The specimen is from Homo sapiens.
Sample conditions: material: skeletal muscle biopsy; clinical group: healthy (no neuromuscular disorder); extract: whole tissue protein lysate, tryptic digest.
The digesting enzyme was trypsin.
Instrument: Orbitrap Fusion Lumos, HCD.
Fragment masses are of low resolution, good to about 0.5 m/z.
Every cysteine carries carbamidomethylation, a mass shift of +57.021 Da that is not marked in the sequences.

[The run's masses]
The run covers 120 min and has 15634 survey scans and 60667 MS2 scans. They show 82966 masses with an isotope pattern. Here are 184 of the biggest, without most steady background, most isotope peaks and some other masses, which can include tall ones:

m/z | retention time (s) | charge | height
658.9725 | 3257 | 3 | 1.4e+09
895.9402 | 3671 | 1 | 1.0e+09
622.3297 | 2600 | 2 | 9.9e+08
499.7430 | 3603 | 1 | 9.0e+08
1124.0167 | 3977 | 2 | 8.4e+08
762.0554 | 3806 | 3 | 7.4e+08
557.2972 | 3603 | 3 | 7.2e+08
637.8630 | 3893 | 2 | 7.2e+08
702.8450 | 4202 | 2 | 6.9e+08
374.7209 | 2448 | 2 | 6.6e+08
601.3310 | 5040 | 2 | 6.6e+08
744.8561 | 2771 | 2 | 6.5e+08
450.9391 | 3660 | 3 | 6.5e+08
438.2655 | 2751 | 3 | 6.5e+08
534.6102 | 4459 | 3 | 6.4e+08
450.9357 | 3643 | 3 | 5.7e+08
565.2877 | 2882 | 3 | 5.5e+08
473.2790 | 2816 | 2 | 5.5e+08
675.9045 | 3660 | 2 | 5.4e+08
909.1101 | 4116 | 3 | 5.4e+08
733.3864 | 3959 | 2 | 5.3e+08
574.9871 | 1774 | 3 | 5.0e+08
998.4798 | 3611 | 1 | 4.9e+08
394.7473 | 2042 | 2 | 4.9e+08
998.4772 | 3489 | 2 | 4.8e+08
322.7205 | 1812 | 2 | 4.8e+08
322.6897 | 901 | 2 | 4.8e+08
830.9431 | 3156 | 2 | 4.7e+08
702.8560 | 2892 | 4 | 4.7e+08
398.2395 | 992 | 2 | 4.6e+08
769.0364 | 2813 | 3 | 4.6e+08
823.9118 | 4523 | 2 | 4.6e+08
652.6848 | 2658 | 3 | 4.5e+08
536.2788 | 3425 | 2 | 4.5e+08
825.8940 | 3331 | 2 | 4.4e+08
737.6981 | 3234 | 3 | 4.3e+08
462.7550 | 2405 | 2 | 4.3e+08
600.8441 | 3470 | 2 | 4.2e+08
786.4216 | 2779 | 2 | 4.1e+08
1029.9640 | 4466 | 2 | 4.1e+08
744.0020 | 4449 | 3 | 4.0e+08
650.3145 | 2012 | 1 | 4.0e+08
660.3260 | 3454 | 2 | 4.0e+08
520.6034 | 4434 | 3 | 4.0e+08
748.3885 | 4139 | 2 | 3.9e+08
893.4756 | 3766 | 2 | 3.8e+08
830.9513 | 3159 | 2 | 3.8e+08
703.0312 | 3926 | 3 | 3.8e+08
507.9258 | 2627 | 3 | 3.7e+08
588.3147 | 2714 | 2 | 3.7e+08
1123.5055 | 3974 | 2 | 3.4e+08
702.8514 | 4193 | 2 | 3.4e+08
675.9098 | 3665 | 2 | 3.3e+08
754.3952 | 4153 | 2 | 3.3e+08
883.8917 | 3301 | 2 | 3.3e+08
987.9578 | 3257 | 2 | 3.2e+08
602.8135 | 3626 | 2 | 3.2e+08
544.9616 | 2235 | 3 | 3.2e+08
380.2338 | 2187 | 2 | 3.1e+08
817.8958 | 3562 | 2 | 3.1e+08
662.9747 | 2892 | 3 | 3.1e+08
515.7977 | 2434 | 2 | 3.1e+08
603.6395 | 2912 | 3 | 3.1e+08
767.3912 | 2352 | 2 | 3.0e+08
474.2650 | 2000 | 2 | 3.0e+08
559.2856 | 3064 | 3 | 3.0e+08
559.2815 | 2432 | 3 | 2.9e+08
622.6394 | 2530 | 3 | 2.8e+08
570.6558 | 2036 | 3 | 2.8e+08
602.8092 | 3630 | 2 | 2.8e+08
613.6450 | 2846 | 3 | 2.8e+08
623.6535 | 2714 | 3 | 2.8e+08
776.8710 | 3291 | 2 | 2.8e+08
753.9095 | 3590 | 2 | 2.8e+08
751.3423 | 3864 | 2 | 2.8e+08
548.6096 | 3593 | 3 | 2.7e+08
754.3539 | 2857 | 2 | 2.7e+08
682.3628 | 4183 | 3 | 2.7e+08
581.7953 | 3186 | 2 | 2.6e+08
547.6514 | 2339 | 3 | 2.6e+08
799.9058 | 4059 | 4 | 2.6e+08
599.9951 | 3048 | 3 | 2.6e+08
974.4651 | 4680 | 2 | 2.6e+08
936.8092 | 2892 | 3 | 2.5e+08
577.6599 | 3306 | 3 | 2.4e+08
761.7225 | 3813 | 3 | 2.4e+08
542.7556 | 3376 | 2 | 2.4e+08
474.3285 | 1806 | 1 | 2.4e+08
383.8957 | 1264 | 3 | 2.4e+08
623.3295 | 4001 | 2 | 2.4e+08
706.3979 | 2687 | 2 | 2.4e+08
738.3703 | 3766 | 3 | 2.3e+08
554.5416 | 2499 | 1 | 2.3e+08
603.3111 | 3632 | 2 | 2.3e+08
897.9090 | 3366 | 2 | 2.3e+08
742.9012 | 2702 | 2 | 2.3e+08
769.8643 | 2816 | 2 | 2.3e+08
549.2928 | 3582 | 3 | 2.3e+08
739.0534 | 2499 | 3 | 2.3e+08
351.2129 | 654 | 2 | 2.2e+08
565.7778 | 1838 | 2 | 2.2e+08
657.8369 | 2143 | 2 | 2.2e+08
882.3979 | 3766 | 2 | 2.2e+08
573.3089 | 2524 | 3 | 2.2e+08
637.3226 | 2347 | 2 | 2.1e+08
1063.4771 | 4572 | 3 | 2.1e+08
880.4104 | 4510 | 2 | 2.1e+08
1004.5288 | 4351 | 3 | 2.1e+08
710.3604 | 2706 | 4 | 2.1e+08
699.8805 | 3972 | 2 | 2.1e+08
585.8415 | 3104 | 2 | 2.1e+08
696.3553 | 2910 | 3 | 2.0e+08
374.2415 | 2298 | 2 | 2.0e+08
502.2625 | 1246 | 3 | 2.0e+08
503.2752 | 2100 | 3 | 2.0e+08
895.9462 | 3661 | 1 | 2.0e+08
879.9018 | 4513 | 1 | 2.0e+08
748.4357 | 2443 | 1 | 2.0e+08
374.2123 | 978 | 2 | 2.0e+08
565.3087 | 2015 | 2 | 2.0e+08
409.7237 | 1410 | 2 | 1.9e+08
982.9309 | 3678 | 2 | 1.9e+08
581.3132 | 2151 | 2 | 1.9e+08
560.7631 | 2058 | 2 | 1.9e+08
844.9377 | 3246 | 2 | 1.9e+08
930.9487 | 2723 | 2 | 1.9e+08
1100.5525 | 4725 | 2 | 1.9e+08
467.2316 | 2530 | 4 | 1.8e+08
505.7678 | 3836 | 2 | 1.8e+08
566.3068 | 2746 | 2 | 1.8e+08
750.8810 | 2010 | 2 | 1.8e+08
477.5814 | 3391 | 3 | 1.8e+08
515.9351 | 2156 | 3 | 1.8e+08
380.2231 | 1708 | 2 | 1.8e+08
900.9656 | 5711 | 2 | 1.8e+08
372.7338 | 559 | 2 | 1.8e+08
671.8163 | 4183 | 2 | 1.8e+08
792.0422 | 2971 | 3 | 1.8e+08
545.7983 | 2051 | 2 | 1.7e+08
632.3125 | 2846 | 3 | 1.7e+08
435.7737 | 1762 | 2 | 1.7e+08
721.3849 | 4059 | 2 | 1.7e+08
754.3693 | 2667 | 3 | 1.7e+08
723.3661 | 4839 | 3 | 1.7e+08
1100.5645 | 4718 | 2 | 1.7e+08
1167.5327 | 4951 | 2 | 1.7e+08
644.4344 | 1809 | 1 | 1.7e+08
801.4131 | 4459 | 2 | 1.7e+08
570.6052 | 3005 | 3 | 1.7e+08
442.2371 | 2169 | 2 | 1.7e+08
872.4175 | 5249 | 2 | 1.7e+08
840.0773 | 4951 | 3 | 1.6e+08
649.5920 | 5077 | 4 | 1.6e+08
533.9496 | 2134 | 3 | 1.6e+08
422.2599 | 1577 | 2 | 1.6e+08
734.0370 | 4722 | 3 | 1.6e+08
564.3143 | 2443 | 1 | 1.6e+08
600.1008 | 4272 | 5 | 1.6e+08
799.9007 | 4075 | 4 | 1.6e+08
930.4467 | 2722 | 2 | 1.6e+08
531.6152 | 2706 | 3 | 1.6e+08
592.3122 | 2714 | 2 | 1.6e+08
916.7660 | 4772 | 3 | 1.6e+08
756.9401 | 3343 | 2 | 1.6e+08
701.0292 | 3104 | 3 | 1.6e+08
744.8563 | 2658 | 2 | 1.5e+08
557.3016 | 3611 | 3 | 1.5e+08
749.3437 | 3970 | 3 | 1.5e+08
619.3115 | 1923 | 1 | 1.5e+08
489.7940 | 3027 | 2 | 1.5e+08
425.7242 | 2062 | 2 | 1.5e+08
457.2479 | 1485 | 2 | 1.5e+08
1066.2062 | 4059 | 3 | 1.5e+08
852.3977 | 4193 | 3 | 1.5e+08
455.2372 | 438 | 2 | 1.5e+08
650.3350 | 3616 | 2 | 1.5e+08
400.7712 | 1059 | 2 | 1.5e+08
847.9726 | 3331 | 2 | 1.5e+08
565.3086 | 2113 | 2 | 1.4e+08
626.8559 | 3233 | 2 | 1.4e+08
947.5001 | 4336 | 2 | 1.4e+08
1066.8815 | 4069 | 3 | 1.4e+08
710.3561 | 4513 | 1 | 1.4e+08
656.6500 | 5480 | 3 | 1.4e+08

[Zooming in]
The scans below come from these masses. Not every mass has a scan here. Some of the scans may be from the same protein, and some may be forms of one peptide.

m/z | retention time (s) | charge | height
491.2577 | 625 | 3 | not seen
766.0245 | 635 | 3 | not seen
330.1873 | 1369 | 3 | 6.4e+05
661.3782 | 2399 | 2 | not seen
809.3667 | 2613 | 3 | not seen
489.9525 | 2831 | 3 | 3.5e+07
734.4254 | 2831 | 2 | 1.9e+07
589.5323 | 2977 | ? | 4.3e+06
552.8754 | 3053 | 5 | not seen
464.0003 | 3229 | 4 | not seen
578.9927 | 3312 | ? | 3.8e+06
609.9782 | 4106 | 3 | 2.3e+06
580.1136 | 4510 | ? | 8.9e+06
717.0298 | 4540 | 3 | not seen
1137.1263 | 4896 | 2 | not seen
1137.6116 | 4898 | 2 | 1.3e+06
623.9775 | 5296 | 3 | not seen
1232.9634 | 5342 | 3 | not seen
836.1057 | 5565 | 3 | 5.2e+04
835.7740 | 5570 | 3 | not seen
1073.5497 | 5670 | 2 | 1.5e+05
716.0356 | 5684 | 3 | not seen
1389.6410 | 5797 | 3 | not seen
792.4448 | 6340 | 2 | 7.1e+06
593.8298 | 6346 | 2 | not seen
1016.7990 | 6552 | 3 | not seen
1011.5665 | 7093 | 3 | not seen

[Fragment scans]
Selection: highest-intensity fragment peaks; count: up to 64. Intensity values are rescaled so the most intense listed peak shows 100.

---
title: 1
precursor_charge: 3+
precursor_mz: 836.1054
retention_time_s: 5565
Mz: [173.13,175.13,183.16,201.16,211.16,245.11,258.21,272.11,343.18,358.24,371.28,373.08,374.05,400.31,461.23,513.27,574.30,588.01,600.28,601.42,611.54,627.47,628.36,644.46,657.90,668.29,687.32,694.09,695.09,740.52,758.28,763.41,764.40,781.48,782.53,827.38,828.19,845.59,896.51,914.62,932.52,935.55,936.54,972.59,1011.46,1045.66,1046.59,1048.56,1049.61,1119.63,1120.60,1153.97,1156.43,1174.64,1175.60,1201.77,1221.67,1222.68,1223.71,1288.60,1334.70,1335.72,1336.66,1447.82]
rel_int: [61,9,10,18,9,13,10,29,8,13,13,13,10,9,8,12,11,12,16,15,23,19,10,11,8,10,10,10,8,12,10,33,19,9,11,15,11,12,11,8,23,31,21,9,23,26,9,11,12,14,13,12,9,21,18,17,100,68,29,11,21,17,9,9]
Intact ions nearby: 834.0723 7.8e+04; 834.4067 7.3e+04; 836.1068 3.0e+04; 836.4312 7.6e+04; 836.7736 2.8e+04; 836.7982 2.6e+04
Matched peaks:
- 175.13: y1+
- 400.31: y3+
- 513.27: y4+
- 600.28: y5+
- 763.41: y6+
- 935.55: y8+
- 1048.56: y9+
- 1119.63: y10+
- 371.28: b4+
- 1174.64: b11+
- 588.01: b11++
- 644.46: b12++
- 694.09: b13++
- 827.38: b16-H2O++
- 272.11: y2+ or b3+
- 764.40: y6+ iso1
- 936.54: y8+ iso1
- 1175.60: b11+ iso1
Assignment: TGLVMQETEQGLVALTAYSLQPR with an M+1 precursor
Probability correct: 85%
Other possibilities: other, probability 15%

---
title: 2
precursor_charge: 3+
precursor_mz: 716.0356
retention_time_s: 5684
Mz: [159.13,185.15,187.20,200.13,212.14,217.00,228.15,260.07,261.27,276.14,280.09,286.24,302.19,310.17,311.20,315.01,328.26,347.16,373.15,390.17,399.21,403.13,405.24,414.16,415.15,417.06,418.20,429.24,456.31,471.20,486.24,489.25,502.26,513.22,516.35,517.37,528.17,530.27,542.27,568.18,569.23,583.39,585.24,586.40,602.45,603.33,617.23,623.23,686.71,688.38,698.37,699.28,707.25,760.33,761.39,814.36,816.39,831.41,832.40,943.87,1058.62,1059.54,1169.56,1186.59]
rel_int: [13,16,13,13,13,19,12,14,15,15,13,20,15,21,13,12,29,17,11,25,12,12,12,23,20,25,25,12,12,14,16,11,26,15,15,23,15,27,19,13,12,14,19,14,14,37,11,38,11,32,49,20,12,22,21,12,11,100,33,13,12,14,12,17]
Matched peaks:
- 276.14: y2+
- 347.16: y3+
- 418.20: y4+
- 517.37: y5+
- 760.33: y7+
- 831.41: y8+
- 1058.62: y10+
- 1186.59: y12+
- 302.19: b3+
- 530.27: b5+
- 617.23: b6+
- 814.36: y8-NH3+
- 1169.56: y12-NH3+
- 698.37: b7-H2O+
- 502.26: a5+
- 688.38: a7+
- 699.28: b7-H2O+ iso1
- 832.40: y8+ iso1
Assignment: MGIDISVLMGANIANEVAAEK
Probability correct: 99%
Other possibilities: none close

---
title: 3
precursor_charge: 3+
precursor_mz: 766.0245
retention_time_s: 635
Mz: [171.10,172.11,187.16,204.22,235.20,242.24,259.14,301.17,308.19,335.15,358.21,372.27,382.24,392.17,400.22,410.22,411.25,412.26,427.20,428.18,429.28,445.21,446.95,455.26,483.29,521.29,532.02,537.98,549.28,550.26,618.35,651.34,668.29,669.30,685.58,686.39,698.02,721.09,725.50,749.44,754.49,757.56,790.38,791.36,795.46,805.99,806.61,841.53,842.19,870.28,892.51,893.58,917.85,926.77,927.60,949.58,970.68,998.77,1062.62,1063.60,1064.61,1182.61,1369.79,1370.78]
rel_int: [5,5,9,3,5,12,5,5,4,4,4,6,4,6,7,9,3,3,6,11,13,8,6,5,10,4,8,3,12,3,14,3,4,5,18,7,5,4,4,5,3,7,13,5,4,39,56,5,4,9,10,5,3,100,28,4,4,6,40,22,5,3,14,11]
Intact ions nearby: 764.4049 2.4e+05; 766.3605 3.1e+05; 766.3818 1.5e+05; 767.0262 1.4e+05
Matched peaks:
- 204.22: y2+
- 372.27: y4+
- 429.28: y5+
- 795.46: y9+
- 892.51: y10+
- 446.95: y10++
- 949.58: y11+
- 1062.62: y12+
- 1369.79: y15+
- 685.58: y15++
- 721.09: y16++
- 749.44: y17++
- 805.99: y18++
- 841.53: y19++
- 870.28: y20++
- 926.77: y21++
- 998.77: y23++
- 187.16: b2+
- 301.17: b3+
- 358.21: b4+
- 445.21: b5+
- 686.39: b8+
- 549.28: b13++
- 412.26: y5-NH3+
- 1182.61: y13-NH3+
- 427.20: b5-H2O+
- 428.18: b5-NH3+
- 668.29: b8-H2O+
- 669.30: b8-NH3+
- 893.58: y10+ iso1
- 1063.60: y12+ iso1
- 1370.78: y15+ iso1
Assignment: GENGSP[+15.9949]GAP[+15.9949]GAP[+15.9949]GHP[+15.9949]GPP[+15.9949]GPVGPAGK
Probability correct: 60%
Other possibilities: GENGSP[+15.9949]GAP[+15.9949]GAP[+15.9949]GHP[+15.9949]GPPGP[+15.9949]VGPAGK, probability 15%; other, probability 25%

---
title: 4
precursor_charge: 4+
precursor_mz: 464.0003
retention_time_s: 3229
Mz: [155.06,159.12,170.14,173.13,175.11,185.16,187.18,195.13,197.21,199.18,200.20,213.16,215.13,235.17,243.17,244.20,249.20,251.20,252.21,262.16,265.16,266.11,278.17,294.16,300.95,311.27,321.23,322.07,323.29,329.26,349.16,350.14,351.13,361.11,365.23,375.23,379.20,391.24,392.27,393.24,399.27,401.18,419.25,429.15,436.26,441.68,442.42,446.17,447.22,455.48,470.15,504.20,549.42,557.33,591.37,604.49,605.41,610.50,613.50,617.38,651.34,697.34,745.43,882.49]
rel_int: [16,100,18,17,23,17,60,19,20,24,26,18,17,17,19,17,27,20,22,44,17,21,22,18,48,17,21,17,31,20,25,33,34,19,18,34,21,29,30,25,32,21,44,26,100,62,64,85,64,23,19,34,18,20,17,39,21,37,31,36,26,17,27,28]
Matched peaks:
- 262.16: y2+
- 375.23: y3+
- 504.20: y4+
- 617.38: y5+
- 745.43: y6+
- 882.49: y7+
- 441.68: y7++
- 613.50: y10++
- 200.20: b2+
- 329.26: b3+
- 379.20: b6++
- 159.12: imm(W)
Assignment: AKELWETLHQLEIDK
Probability correct: 99%
Other possibilities: none close

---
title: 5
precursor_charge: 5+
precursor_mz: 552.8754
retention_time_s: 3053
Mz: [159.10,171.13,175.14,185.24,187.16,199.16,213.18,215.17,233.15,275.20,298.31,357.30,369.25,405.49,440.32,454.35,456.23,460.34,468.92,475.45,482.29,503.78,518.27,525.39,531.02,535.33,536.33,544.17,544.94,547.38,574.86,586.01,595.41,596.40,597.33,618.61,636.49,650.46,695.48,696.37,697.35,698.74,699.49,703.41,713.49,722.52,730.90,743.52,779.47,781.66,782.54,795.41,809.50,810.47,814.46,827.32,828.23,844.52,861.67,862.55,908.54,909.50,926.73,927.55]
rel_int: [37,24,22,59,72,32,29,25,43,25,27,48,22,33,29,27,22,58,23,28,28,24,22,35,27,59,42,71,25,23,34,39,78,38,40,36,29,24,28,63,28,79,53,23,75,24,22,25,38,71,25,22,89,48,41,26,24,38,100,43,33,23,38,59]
Matched peaks:
- 275.20: y2+
- 535.33: y4+
- 636.49: y5+
- 695.48: y11++
- 730.90: y12++
- 781.66: y13++
- 861.67: y14++
- 574.86: y14+++
- 618.61: y15+++
- 213.18: b2+
- 369.25: b3+
- 595.41: b5+
- 298.31: b5++
- 809.50: b7+
- 405.49: b7++
- 908.54: b8+
- 185.24: a2+ or b3++
- 596.40: b5+ iso1
- 810.47: b7+ iso1
- 909.50: b8+ iso1
Assignment: LVRPEVDVMCTAFHD[-18.0106]NEETFLKK
Probability correct: 45%
Other possibilities: LVRPEVDVMCTAFHDNEET[-18.0106]FLKK, probability 15%; LVRPEVDVMCTAFHDNE[-18.0106]ETFLKK, probability 15%; LVRPEVDVMCTAFHDNEE[-18.0106]TFLKK, probability 15%

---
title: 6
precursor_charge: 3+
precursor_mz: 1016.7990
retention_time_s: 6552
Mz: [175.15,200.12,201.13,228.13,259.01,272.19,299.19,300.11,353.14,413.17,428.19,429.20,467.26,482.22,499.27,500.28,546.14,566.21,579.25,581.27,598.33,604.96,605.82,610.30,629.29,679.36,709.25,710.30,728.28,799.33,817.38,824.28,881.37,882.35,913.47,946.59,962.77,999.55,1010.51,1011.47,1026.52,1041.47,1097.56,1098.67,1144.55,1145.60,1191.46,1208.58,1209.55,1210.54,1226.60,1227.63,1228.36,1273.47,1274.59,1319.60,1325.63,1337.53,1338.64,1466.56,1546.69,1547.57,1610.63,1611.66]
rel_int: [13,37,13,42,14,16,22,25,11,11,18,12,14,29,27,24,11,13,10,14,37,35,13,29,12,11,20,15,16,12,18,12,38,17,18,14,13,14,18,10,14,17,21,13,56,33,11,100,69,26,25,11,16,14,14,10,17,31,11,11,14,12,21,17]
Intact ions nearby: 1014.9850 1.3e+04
Matched peaks:
- 175.15: y1+
- 482.22: y3+
- 610.30: y4+
- 709.25: y5+
- 824.28: y6+
- 881.37: y7+
- 1010.51: y8+
- 1208.58: y10+
- 604.96: y10++
- 1337.53: y11+
- 1466.56: y12+
- 1610.63: y14+
- 228.13: b2+
- 299.19: b3+
- 428.19: b4+
- 499.27: b5+
- 598.33: b6+
- 913.47: b9+
- 1026.52: b10+
- 1097.56: b11+
- 1226.60: b12+
- 1325.63: b13+
- 1191.46: y10-NH3+
- 1319.60: y11-H2O+
- 581.27: b6-NH3+
- 200.12: a2+
- 882.35: y7+ iso1
- 1011.47: y8+ iso1
- 1098.67: b11+ iso1
- 1209.55: y10+ iso1
- 1227.63: b12+ iso1
- 1338.64: y11+ iso1
- 1611.66: y14+ iso1
Assignment: NLAEAVAEDLAEVLGSEEPTEGDVQCM[+15.9949]R
Probability correct: 99%
Other possibilities: none close

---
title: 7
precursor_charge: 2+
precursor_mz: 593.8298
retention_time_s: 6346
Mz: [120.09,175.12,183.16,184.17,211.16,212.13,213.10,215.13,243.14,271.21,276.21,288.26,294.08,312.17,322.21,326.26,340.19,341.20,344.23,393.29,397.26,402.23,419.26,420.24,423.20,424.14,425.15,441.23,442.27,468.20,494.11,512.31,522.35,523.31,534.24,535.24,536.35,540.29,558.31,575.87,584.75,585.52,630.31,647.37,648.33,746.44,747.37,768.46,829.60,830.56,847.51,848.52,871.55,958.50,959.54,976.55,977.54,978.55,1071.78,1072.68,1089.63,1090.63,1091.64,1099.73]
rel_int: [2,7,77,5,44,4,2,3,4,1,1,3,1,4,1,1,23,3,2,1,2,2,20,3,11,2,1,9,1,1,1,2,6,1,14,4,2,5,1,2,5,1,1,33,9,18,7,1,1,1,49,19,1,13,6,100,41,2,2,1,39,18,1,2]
Matched peaks:
- 175.12: y1+
- 288.26: y2+
- 419.26: y3+
- 534.24: y4+
- 647.37: y5+
- 746.44: y6+
- 847.51: y7+
- 976.55: y8+
- 1089.63: y9+
- 211.16: b2+
- 340.19: b3+
- 441.23: b4+
- 540.29: b5+
- 768.46: b7+
- 402.23: y3-NH3+
- 958.50: y8-H2O+
- 423.20: b4-H2O+
- 522.35: b5-H2O+
- 183.16: a2+
- 312.17: a3+
- 512.31: a5+
- 584.75: parent-H2O++
- 420.24: y3+ iso1
- 424.14: b4-H2O+ iso1
- 442.27: b4+ iso1
- 523.31: b5-H2O+ iso1
- 535.24: y4+ iso1
- 648.33: y5+ iso1
- 747.37: y6+ iso1
- 848.52: y7+ iso1
- 977.54: y8+ iso1
- 1090.63: y9+ iso1
Assignment: PLETVLDMLR
Probability correct: 99%
Other possibilities: none close

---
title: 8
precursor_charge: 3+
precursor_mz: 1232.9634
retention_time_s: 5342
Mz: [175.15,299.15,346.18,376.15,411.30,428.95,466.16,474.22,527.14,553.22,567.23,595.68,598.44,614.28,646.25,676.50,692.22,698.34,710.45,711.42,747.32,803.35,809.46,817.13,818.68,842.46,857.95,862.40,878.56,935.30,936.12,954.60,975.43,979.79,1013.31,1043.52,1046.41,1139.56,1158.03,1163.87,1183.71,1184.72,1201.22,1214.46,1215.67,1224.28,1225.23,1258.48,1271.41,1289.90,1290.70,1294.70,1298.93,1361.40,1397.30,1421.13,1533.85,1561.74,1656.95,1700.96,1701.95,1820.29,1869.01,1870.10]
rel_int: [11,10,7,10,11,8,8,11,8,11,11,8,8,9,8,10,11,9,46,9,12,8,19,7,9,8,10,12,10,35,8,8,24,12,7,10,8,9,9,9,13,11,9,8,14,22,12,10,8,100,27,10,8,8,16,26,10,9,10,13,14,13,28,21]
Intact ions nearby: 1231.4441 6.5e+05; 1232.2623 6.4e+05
Matched peaks: no ion series assigned
Assignment: no confident match

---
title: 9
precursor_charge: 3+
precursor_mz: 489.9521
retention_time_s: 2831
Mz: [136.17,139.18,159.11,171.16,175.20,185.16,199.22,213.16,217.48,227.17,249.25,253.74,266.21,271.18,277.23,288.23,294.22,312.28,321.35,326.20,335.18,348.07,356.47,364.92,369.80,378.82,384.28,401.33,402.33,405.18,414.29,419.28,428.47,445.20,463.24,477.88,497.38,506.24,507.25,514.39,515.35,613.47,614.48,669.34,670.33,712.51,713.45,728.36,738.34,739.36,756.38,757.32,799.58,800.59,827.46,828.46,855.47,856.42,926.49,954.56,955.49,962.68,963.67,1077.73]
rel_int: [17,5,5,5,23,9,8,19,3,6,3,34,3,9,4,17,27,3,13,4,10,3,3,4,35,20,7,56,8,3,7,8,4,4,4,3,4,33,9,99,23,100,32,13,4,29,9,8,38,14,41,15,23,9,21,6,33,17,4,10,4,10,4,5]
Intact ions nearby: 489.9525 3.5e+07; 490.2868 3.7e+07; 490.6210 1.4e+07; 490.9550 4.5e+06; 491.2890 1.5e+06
Matched peaks:
- 175.20: y1+
- 288.23: y2+
- 401.33: y3+
- 514.39: y4+
- 613.47: y5+
- 712.51: y6+
- 799.58: y7+
- 962.68: y8+
- 1077.73: y9+
- 294.22: b2+
- 506.24: b4+
- 253.74: b4++
- 669.34: b5+
- 335.18: b5++
- 756.38: b6+
- 378.82: b6++
- 855.47: b7+
- 428.47: b7++
- 954.56: b8+
- 477.88: b8++
- 271.18: y2-NH3+
- 384.28: y3-NH3+
- 497.38: y4-NH3+
- 277.23: b2-NH3+
- 738.34: b6-H2O+
- 369.80: b6-H2O++
- 419.28: b7-H2O++
- 266.21: a2+
- 136.17: imm(Y)
- 402.33: y3+ iso1
- 507.25: b4+ iso1
- 515.35: y4+ iso1
- 614.48: y5+ iso1
- 670.33: b5+ iso1
- 713.45: y6+ iso1
- 739.36: b6-H2O+ iso1
- 757.32: b6+ iso1
- 800.59: y7+ iso1
- 856.42: b7+ iso1
- 955.49: b8+ iso1
- 963.67: y8+ iso1
Assignment: RHPDYSVVLLLR
Probability correct: 99%
Other possibilities: none close

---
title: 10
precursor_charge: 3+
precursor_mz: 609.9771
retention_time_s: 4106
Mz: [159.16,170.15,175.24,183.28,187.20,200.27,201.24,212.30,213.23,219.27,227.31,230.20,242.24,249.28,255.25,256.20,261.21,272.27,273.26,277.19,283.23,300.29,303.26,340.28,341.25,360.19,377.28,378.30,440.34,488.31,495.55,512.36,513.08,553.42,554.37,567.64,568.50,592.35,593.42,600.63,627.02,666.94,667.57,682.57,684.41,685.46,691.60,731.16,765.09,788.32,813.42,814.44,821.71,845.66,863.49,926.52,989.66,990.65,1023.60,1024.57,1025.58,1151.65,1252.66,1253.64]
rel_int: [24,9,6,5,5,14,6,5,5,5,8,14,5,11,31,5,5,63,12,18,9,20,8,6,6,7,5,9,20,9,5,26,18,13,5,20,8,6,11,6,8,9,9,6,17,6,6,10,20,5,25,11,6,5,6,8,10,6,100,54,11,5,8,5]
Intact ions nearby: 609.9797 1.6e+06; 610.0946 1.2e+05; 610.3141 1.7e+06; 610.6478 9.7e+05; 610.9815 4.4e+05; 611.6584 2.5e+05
Matched peaks:
- 175.24: y1+
- 303.26: y2+
- 440.34: y3+
- 553.42: y4+
- 277.19: y4++
- 684.41: y5+
- 813.42: y6+
- 926.52: y7+
- 1023.60: y8+
- 512.36: y8++
- 1151.65: y9+
- 1252.66: y10+
- 627.02: y10++
- 691.60: y11++
- 765.09: y12++
- 821.71: y13++
- 300.29: b2+
- 682.57: y11-H2O++
- 283.23: b2-NH3+
- 272.27: a2+
- 159.16: imm(W)
- 554.37: y4+ iso1
- 685.46: y5+ iso1
- 814.44: y6+ iso1
- 1024.57: y8+ iso1
- 1253.64: y10+ iso1
Assignment: WLFETQPLEMIHQR
Probability correct: 99%
Other possibilities: none close

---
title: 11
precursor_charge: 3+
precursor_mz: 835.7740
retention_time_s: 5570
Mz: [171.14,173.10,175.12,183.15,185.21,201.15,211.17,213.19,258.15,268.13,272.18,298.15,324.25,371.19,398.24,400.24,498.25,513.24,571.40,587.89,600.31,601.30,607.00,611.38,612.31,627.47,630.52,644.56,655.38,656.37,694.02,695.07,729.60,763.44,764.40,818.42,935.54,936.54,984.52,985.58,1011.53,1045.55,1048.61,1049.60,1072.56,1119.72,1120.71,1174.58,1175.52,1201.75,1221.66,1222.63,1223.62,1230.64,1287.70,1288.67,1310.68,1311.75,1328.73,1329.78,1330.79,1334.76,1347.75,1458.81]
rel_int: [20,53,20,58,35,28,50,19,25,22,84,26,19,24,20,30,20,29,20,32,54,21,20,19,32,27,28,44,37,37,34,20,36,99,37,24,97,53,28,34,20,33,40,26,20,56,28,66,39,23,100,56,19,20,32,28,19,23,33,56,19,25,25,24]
Matched peaks:
- 175.12: y1+
- 400.24: y3+
- 513.24: y4+
- 600.31: y5+
- 763.44: y6+
- 935.54: y8+
- 1048.61: y9+
- 1119.72: y10+
- 371.19: b4+
- 1174.58: b11+
- 587.89: b11++
- 1287.70: b12+
- 644.56: b12++
- 694.02: b13++
- 729.60: b14++
- 612.31: b6-H2O+
- 272.18: y2+ or b3+
- 601.30: y5+ iso1
- 764.40: y6+ iso1
- 936.54: y8+ iso1
- 1049.60: y9+ iso1
- 1120.71: y10+ iso1
- 1175.52: b11+ iso1
- 1288.67: b12+ iso1
Assignment: TGLVMQETEQGLVALTAYSLQPR
Probability correct: 99%
Other possibilities: none close

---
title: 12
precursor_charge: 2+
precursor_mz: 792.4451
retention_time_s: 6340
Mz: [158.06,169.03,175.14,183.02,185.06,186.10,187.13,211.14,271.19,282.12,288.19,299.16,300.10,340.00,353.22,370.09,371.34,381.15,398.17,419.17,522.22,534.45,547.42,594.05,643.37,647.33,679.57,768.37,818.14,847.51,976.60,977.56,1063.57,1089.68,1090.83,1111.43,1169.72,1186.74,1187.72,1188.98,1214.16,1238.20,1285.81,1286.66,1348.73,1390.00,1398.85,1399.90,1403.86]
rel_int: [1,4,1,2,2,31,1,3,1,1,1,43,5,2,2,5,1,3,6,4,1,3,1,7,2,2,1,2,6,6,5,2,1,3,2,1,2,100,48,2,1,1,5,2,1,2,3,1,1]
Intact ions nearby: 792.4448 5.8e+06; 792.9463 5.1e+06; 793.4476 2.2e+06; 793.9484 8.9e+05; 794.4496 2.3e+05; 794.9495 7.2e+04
Against scan 7, this peptide measures about 397.23 Da heavier. The peaks in common include scan 7's y1+, y3+, y4+, y7+, y8+ and y9+.
Matched peaks:
- 175.14: y1+
- 419.17: y3+
- 534.45: y4+
- 847.51: y7+
- 976.60: y8+
- 1089.68: y9+
- 1186.74: y10+
- 594.05: y10++
- 1285.81: y11+
- 1398.85: y12+
- 186.10: b2+
- 299.16: b3+
- 398.17: b4+
- 169.03: b2-NH3+
- 381.15: b4-NH3+
- 977.56: y8+ iso1
- 1090.83: y9+ iso1
- 1187.72: y10+ iso1
- 1286.66: y11+ iso1
- 1399.90: y12+ iso1
Assignment: GQLVPLETVLDMLR
Probability correct: 99%
Other possibilities: none close

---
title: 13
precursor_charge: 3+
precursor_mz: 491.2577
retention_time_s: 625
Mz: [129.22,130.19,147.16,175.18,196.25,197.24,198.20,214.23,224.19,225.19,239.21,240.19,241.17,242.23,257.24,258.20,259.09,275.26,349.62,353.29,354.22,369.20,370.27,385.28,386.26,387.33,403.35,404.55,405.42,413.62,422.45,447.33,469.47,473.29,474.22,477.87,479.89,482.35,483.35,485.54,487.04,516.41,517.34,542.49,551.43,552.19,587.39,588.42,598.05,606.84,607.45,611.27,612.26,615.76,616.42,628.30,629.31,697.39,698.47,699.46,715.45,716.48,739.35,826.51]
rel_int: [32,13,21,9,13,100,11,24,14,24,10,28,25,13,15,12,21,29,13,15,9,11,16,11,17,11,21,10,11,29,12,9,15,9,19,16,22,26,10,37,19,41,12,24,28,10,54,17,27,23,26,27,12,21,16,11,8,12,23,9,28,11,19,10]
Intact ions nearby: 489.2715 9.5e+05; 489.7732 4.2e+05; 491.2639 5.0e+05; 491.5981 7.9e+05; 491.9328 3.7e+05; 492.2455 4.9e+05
Matched peaks:
- 147.16: y1+
- 275.26: y2+
- 698.47: b7+
- 826.51: b8+
- 129.22: y1-H2O+
- 257.24: y2-H2O+
- 349.62: b7++ or y9+++
- 628.30: y11++ or y5-H2O+
- 485.54: parent-H2O+++
- 699.46: b7+ iso1
Assignment: DTD[-18.0106]IASLQEELKK
Probability correct: 15%
Other possibilities: D[-18.0106]TDIASLQEELKK, probability 15%; DTDIASLQE[-18.0106]ELKK, probability 15%; DT[-18.0106]DIASLQEELKK, probability 10%; other, probability 45%

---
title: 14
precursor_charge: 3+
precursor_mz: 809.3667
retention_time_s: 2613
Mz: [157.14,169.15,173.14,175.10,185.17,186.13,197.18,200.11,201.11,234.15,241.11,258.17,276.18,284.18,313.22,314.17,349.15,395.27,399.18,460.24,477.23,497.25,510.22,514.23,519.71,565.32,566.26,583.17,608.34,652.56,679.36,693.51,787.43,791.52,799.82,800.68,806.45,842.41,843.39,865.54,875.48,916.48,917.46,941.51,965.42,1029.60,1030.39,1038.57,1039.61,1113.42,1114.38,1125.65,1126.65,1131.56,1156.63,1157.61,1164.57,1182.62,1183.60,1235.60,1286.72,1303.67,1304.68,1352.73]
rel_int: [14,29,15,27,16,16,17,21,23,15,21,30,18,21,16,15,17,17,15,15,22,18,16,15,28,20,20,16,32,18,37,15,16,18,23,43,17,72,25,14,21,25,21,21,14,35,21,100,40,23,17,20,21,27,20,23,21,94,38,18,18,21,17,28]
Matched peaks:
- 234.15: y2+
- 349.15: y3+
- 477.23: y4+
- 608.34: y5+
- 679.36: y6+
- 842.41: y7+
- 941.51: y8+
- 1038.57: y9+
- 1125.65: y10+
- 1182.62: y11+
- 1352.73: y13+
- 875.48: b9+
- 1131.56: b12+
- 460.24: y4-NH3+
- 1164.57: y11-H2O+
- 241.11: b2-H2O+
- 399.18: b4-H2O+
- 514.23: b5-H2O+
- 865.54: b18-H2O++
- 843.39: y7+ iso1
- 1183.60: y11+ iso1
Assignment: EEGTDSAGQAQGIGSPVYAMQDSK
Probability correct: 99%
Other possibilities: none close

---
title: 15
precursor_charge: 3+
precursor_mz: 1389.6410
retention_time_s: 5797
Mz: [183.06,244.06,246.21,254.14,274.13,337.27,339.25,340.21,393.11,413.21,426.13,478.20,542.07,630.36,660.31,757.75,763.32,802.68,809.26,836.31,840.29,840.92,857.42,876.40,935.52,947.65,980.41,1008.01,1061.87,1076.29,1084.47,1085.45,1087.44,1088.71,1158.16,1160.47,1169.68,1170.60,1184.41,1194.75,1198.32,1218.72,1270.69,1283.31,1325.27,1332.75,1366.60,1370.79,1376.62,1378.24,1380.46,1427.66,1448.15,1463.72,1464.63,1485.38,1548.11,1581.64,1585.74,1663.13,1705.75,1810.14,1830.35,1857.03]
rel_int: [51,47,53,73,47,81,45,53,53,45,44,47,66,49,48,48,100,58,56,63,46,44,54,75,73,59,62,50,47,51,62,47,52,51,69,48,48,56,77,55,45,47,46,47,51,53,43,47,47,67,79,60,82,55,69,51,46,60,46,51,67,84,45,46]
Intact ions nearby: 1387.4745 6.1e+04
Matched peaks: no ion series assigned
Assignment: unidentified

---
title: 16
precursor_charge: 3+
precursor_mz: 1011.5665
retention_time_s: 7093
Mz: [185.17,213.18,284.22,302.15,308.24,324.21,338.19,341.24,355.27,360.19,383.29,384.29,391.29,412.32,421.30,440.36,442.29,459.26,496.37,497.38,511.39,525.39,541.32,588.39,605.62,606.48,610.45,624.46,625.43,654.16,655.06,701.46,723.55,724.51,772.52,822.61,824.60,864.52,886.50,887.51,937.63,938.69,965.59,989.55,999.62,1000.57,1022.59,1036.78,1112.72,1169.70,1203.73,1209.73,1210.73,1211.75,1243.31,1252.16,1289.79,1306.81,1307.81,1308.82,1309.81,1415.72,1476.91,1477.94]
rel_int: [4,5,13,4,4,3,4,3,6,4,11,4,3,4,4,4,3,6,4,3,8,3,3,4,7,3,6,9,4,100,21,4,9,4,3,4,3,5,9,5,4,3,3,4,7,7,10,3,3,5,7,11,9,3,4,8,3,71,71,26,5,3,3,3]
Matched peaks:
- 360.19: y3+
- 459.26: y4+
- 588.39: y5+
- 701.46: y6+
- 772.52: y7+
- 886.50: y8+
- 999.62: y9+
- 1112.72: y10+
- 1209.73: y11+
- 1306.81: y12+
- 654.16: y12++
- 1476.91: y14+
- 213.18: b2+
- 284.22: b3+
- 383.29: b4+
- 496.37: b5+
- 624.46: b7+
- 723.55: b8+
- 822.61: b9+
- 937.63: b10+
- 1036.78: b11+
- 442.29: y4-NH3+
- 1289.79: y12-NH3+
- 989.55: y18-H2O++
- 185.17: a2+
- 355.27: a4+
- 525.39: a6+
- 384.29: b4+ iso1
- 625.43: b7+ iso1
- 724.51: b8+ iso1
- 887.51: y8+ iso1
- 938.69: b10+ iso1
- 1210.73: y11+ iso1
- 1307.81: y12+ iso1
- 1477.94: y14+ iso1
Assignment: IVAVIGAVVDVQFDEGLPPILNALEVQGR with an M+1 precursor
Probability correct: 85%
Other possibilities: other, probability 15%

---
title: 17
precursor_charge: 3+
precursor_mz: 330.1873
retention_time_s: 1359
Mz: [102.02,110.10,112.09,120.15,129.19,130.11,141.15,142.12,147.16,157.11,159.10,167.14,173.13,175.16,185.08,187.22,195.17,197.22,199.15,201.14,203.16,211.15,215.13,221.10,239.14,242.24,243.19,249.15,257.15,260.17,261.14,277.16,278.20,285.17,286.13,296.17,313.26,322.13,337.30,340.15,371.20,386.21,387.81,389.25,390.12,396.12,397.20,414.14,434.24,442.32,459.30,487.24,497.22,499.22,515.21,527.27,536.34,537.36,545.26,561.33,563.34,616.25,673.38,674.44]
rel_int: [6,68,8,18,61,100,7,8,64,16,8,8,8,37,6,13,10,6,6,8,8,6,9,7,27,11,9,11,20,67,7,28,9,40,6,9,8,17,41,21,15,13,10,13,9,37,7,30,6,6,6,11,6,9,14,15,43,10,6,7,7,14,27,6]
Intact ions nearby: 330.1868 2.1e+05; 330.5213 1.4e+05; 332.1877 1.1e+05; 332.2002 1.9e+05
Matched peaks:
- 147.16: y1+
- 487.24: b4+
- 129.19: y1-H2O+
- 187.22: y3++ or b3++
- 260.17: y2+ or b2+
- 616.25: b5+ or y5+
Assignment: CVINELLK
Probability correct: 70%
Other possibilities: other, probability 30%

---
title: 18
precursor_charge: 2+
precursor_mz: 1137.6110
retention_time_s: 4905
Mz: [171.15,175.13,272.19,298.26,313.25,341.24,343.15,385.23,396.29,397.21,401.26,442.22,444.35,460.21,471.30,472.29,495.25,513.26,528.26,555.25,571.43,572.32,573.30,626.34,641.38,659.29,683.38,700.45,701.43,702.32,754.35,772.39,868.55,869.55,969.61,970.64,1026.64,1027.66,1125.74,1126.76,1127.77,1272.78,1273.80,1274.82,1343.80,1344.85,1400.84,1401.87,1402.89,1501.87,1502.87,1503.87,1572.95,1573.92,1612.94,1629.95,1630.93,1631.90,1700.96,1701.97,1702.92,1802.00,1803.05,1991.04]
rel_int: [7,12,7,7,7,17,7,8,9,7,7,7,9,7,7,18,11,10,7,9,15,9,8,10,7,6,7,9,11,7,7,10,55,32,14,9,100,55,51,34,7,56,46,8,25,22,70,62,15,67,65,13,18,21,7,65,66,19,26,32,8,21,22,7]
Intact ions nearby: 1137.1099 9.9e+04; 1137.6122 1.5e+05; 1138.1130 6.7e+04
Matched peaks:
- 175.13: y1+
- 401.26: y3+
- 571.43: y5+
- 700.45: y6+
- 868.55: y8+
- 969.61: y9+
- 1026.64: y10+
- 1125.74: y11+
- 1272.78: y12+
- 1343.80: y13+
- 1400.84: y14+
- 1501.87: y15+
- 1572.95: y16+
- 1629.95: y17+
- 1700.96: y18+
- 171.15: b2+
- 341.24: b4+
- 573.30: b6+
- 701.43: b8+
- 772.39: b9+
- 1573.92: b18+
- 1702.92: b19+
- 1612.94: y17-NH3+
- 555.25: b6-H2O+
- 626.34: b7-H2O+
- 683.38: b8-H2O+
- 754.35: b9-H2O+
- 313.25: a4+
- 444.35: a5+
- 472.29: b5+ or y4+
- 1802.00: y19+ or b20+
- 702.32: b8+ iso1
- 869.55: y8+ iso1
- 970.64: y9+ iso1
- 1027.66: y10+ iso1
- 1126.76: y11+ iso1
- 1273.80: y12+ iso1
- 1344.85: y13+ iso1
- 1401.87: y14+ iso1
- 1630.93: y17+ iso1
- 1701.97: y18+ iso1
Assignment: AVIGMTAGATGAFVGTPAEVALIR with an M+1 precursor
Probability correct: 65%
Other possibilities: other, probability 35%

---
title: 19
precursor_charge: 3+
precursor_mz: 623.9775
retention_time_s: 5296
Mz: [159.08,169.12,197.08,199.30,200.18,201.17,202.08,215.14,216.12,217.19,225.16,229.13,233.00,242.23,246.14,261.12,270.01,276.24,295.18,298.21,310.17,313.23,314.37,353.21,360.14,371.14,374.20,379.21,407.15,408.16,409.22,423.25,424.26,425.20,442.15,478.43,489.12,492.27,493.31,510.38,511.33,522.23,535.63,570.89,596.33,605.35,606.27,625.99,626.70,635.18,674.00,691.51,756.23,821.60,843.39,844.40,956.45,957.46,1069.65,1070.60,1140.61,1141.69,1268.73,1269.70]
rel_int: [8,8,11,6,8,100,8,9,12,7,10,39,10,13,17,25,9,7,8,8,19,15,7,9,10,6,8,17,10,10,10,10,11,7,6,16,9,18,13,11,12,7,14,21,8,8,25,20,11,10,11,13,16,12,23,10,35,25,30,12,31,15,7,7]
Matched peaks:
- 246.14: y2+
- 522.23: y4+
- 843.39: y7+
- 956.45: y8+
- 1069.65: y9+
- 535.63: y9++
- 1140.61: y10+
- 570.89: y10++
- 1268.73: y11+
- 635.18: y11++
- 691.51: y12++
- 756.23: y13++
- 821.60: y14++
- 229.13: b2+
- 360.14: b3+
- 489.12: b4+
- 606.27: b11++
- 625.99: y11-H2O++
- 201.17: a2+
- 844.40: y7+ iso1
- 957.46: y8+ iso1
- 1070.60: y9+ iso1
- 1141.69: y10+ iso1
- 1269.70: y11+ iso1
Assignment: DLMELQALID[-18.0106]SHFEAR
Probability correct: 60%
Other possibilities: DLMELQALIDS[-18.0106]HFEAR, probability 25%; other, probability 15%

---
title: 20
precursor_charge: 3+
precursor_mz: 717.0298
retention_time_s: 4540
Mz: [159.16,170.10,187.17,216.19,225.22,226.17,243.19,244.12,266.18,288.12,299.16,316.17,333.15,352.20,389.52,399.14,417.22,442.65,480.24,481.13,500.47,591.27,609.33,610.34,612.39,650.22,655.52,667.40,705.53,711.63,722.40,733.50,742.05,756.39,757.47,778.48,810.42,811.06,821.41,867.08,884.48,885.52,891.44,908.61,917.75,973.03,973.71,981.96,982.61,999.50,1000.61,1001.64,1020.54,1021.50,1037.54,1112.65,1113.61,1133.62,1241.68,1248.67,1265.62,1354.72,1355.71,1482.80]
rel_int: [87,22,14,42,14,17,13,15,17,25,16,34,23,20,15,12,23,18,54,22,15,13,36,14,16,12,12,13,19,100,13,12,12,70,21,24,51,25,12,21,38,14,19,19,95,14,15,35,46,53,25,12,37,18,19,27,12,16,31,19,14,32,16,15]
Matched peaks:
- 333.15: y3+
- 480.24: y4+
- 609.33: y5+
- 756.39: y6+
- 884.48: y7+
- 999.50: y8+
- 500.47: y8++
- 1112.65: y9+
- 1241.68: y10+
- 1354.72: y11+
- 1482.80: y12+
- 742.05: y12++
- 810.42: y13++
- 867.08: y14++
- 917.75: y15++
- 981.96: y16++
- 316.17: b2+
- 417.22: b3+
- 667.40: b5+
- 1037.54: b8+
- 1265.62: b10+
- 591.27: y5-H2O+
- 973.03: y16-H2O++
- 399.14: b3-H2O+
- 778.48: b6-NH3+
- 891.44: b7-NH3+
- 1133.62: b9-NH3+
- 288.12: a2+
- 612.39: y10-H2O++ or y15+++
- 908.61: b7+ or y15-H2O++
- 159.16: imm(W)
- 481.13: y4+ iso1
- 610.34: y5+ iso1
- 757.47: y6+ iso1
- 885.52: y7+ iso1
- 1000.61: y8+ iso1
- 1113.61: y9+ iso1
- 1355.71: y11+ iso1
Assignment: WETLHQLEIDKFEFGEK
Probability correct: 99%
Other possibilities: none close

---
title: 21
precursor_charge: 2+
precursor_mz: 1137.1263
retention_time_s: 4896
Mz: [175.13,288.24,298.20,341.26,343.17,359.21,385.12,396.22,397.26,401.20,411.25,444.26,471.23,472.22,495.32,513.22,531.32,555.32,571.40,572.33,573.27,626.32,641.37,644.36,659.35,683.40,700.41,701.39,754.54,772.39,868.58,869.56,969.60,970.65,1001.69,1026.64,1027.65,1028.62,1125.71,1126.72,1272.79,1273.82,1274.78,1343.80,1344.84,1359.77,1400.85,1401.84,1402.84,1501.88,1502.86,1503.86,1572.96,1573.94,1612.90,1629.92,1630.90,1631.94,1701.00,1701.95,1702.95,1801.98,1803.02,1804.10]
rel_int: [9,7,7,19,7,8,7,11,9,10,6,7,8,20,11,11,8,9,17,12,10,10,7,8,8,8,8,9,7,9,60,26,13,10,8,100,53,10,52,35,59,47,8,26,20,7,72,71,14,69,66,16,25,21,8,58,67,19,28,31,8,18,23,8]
Matched peaks:
- 175.13: y1+
- 288.24: y2+
- 401.20: y3+
- 571.40: y5+
- 700.41: y6+
- 868.58: y8+
- 969.60: y9+
- 1026.64: y10+
- 1125.71: y11+
- 1272.79: y12+
- 1343.80: y13+
- 1400.85: y14+
- 1501.88: y15+
- 1572.96: y16+
- 1629.92: y17+
- 1701.00: y18+
- 341.26: b4+
- 472.22: b5+
- 644.36: b7+
- 701.39: b8+
- 772.39: b9+
- 1001.69: b12+
- 1612.90: y17-NH3+
- 555.32: b6-H2O+
- 626.32: b7-H2O+
- 683.40: b8-H2O+
- 444.26: a5+
- 1801.98: y19+ or b20+
- 869.56: y8+ iso1
- 970.65: y9+ iso1
- 1027.65: y10+ iso1
- 1126.72: y11+ iso1
- 1273.82: y12+ iso1
- 1344.84: y13+ iso1
- 1401.84: y14+ iso1
- 1630.90: y17+ iso1
- 1701.95: y18+ iso1
Assignment: AVIGMTAGATGAFVGTPAEVALIR
Probability correct: 99%
Other possibilities: none close

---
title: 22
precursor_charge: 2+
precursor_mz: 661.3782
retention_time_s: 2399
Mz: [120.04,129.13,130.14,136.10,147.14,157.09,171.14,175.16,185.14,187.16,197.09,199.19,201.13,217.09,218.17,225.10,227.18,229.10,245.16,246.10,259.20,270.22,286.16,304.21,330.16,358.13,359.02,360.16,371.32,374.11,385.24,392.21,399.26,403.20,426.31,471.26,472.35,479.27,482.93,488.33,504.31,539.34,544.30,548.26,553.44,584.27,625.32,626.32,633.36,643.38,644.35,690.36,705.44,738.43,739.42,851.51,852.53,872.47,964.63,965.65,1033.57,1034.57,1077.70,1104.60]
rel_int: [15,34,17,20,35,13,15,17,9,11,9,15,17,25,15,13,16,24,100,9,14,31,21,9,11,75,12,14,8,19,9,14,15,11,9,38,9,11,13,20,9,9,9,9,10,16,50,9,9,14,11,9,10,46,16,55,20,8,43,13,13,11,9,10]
Matched peaks:
- 147.14: y1+
- 218.17: y2+
- 360.16: y4+
- 488.33: y5+
- 625.32: y6+
- 738.43: y7+
- 851.51: y8+
- 426.31: y8++
- 964.63: y9+
- 482.93: y9++
- 1077.70: y10+
- 539.34: y10++
- 245.16: b2+
- 358.13: b3+
- 471.26: b4+
- 584.27: b5+
- 1033.57: b9+
- 1104.60: b10+
- 129.13: y1-H2O+
- 201.13: y2-NH3+
- 217.09: a2+
- 330.16: a3+
- 359.02: b3+ iso1
- 472.35: b4+ iso1
- 626.32: y6+ iso1
- 739.42: y7+ iso1
- 852.53: y8+ iso1
- 965.65: y9+ iso1
- 1034.57: b9+ iso1
Assignment: DEILLLHQAAAK
Probability correct: 99%
Other possibilities: none close

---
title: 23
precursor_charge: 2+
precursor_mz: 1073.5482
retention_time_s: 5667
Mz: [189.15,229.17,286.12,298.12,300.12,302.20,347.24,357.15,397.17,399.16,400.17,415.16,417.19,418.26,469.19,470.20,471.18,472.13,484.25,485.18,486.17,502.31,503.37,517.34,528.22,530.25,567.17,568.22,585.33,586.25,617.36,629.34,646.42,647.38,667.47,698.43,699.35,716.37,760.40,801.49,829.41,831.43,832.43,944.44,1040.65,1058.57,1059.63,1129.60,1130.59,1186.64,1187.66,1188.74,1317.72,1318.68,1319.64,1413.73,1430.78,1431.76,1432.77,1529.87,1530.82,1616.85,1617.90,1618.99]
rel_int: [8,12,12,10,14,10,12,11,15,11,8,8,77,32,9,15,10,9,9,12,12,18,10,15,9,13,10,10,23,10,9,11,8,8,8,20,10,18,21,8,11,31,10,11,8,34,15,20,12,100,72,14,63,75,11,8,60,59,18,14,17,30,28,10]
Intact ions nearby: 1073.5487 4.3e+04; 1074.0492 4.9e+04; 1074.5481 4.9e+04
Same neutral mass as scan 2, in a different charge state and at about the same time. The peaks in common include that scan's b6+, y3+, y4+, y5+, y7+, y8+, y10+ and y12+.
Matched peaks:
- 347.24: y3+
- 418.26: y4+
- 517.34: y5+
- 646.42: y6+
- 760.40: y7+
- 831.43: y8+
- 944.44: y9+
- 1058.57: y10+
- 1129.60: y11+
- 1186.64: y12+
- 1317.72: y13+
- 1430.78: y14+
- 1529.87: y15+
- 1616.85: y16+
- 189.15: b2+
- 302.20: b3+
- 417.19: b4+
- 530.25: b5+
- 617.36: b6+
- 716.37: b7+
- 829.41: b8+
- 629.34: y6-NH3+
- 1413.73: y14-NH3+
- 399.16: b4-H2O+
- 698.43: b7-H2O+
- 502.31: a5+
- 801.49: a8+
- 699.35: b7-H2O+ iso1
- 832.43: y8+ iso1
- 1059.63: y10+ iso1
- 1130.59: y11+ iso1
- 1187.66: y12+ iso1
- 1431.76: y14+ iso1
- 1617.90: y16+ iso1
Assignment: MGIDISVLMGANIANEVAAEK
Probability correct: 99%
Other possibilities: none close

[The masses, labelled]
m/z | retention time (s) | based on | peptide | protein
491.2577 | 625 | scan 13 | DTD[-18.0106]IASLQEELKK (only a guess) | SLMAP, if the peptide is right
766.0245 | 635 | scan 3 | GENGSP[+15.9949]GAP[+15.9949]GAP[+15.9949]GHP[+15.9949]GPP[+15.9949]GPVGPAGK (uncertain) | COL3A1, if the peptide is right
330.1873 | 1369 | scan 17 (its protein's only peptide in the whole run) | CVINELLK (uncertain) | TDRD15, if the peptide is right (rests on one peptide)
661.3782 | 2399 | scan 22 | DEILLLHQAAAK | SLMAP
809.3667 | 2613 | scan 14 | EEGTDSAGQAQGIGSPVYAMQDSK | XIRP1
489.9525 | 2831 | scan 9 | RHPDYSVVLLLR | ALB
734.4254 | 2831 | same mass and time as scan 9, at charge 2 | RHPDYSVVLLLR | ALB
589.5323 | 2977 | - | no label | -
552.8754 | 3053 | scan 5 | LVRPEVDVMCTAFHD[-18.0106]NEETFLKK (site uncertain) | ALB
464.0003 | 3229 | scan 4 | AKELWETLHQLEIDK | TNNT3
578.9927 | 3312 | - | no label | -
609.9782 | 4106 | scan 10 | WLFETQPLEMIHQR | XIRP1
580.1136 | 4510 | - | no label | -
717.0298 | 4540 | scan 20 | WETLHQLEIDKFEFGEK | TNNT3
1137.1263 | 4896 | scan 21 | AVIGMTAGATGAFVGTPAEVALIR | SLC25A11
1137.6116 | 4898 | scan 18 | AVIGMTAGATGAFVGTPAEVALIR with an M+1 precursor (uncertain) | SLC25A11, if the peptide is right
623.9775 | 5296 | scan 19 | DLMELQALID[-18.0106]SHFEAR (site uncertain) | TNNT3
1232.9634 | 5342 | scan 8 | no label | -
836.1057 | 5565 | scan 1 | TGLVMQETEQGLVALTAYSLQPR with an M+1 precursor | XIRP1
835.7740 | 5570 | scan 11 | TGLVMQETEQGLVALTAYSLQPR | XIRP1
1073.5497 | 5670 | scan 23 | MGIDISVLMGANIANEVAAEK | GPD1L
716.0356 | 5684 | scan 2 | MGIDISVLMGANIANEVAAEK | GPD1L
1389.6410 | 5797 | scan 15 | no label | -
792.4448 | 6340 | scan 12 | GQLVPLETVLDMLR | AK1
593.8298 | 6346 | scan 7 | PLETVLDMLR | AK1
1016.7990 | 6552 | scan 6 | NLAEAVAEDLAEVLGSEEPTEGDVQCM[+15.9949]R | XIRP1
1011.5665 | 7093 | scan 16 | IVAVIGAVVDVQFDEGLPPILNALEVQGR with an M+1 precursor | ATP5F1B

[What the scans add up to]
- Scans 1, 6, 10, 11 and 14: 4 peptides of Xin actin-binding repeat-containing protein 1 (XIRP1, Q702N8). These scans cover residues 68-95, 467-490, 552-565 and 893-915 of its 1843 residues.
- Scans 4, 19 and 20: 3 peptides of Troponin T, fast skeletal muscle (TNNT3, P45378). These scans cover residues 78-93 and 211-231 of its 269 residues.
- Scans 5 and 9: 2 peptides of Albumin (ALB, P02768). These scans cover residues 139-161 and 361-372 of its 609 residues.
- Scans 7 and 12: 2 peptides of Adenylate kinase isoenzyme 1 (AK1, P00568). These scans cover residues 64-77 of its 194 residues.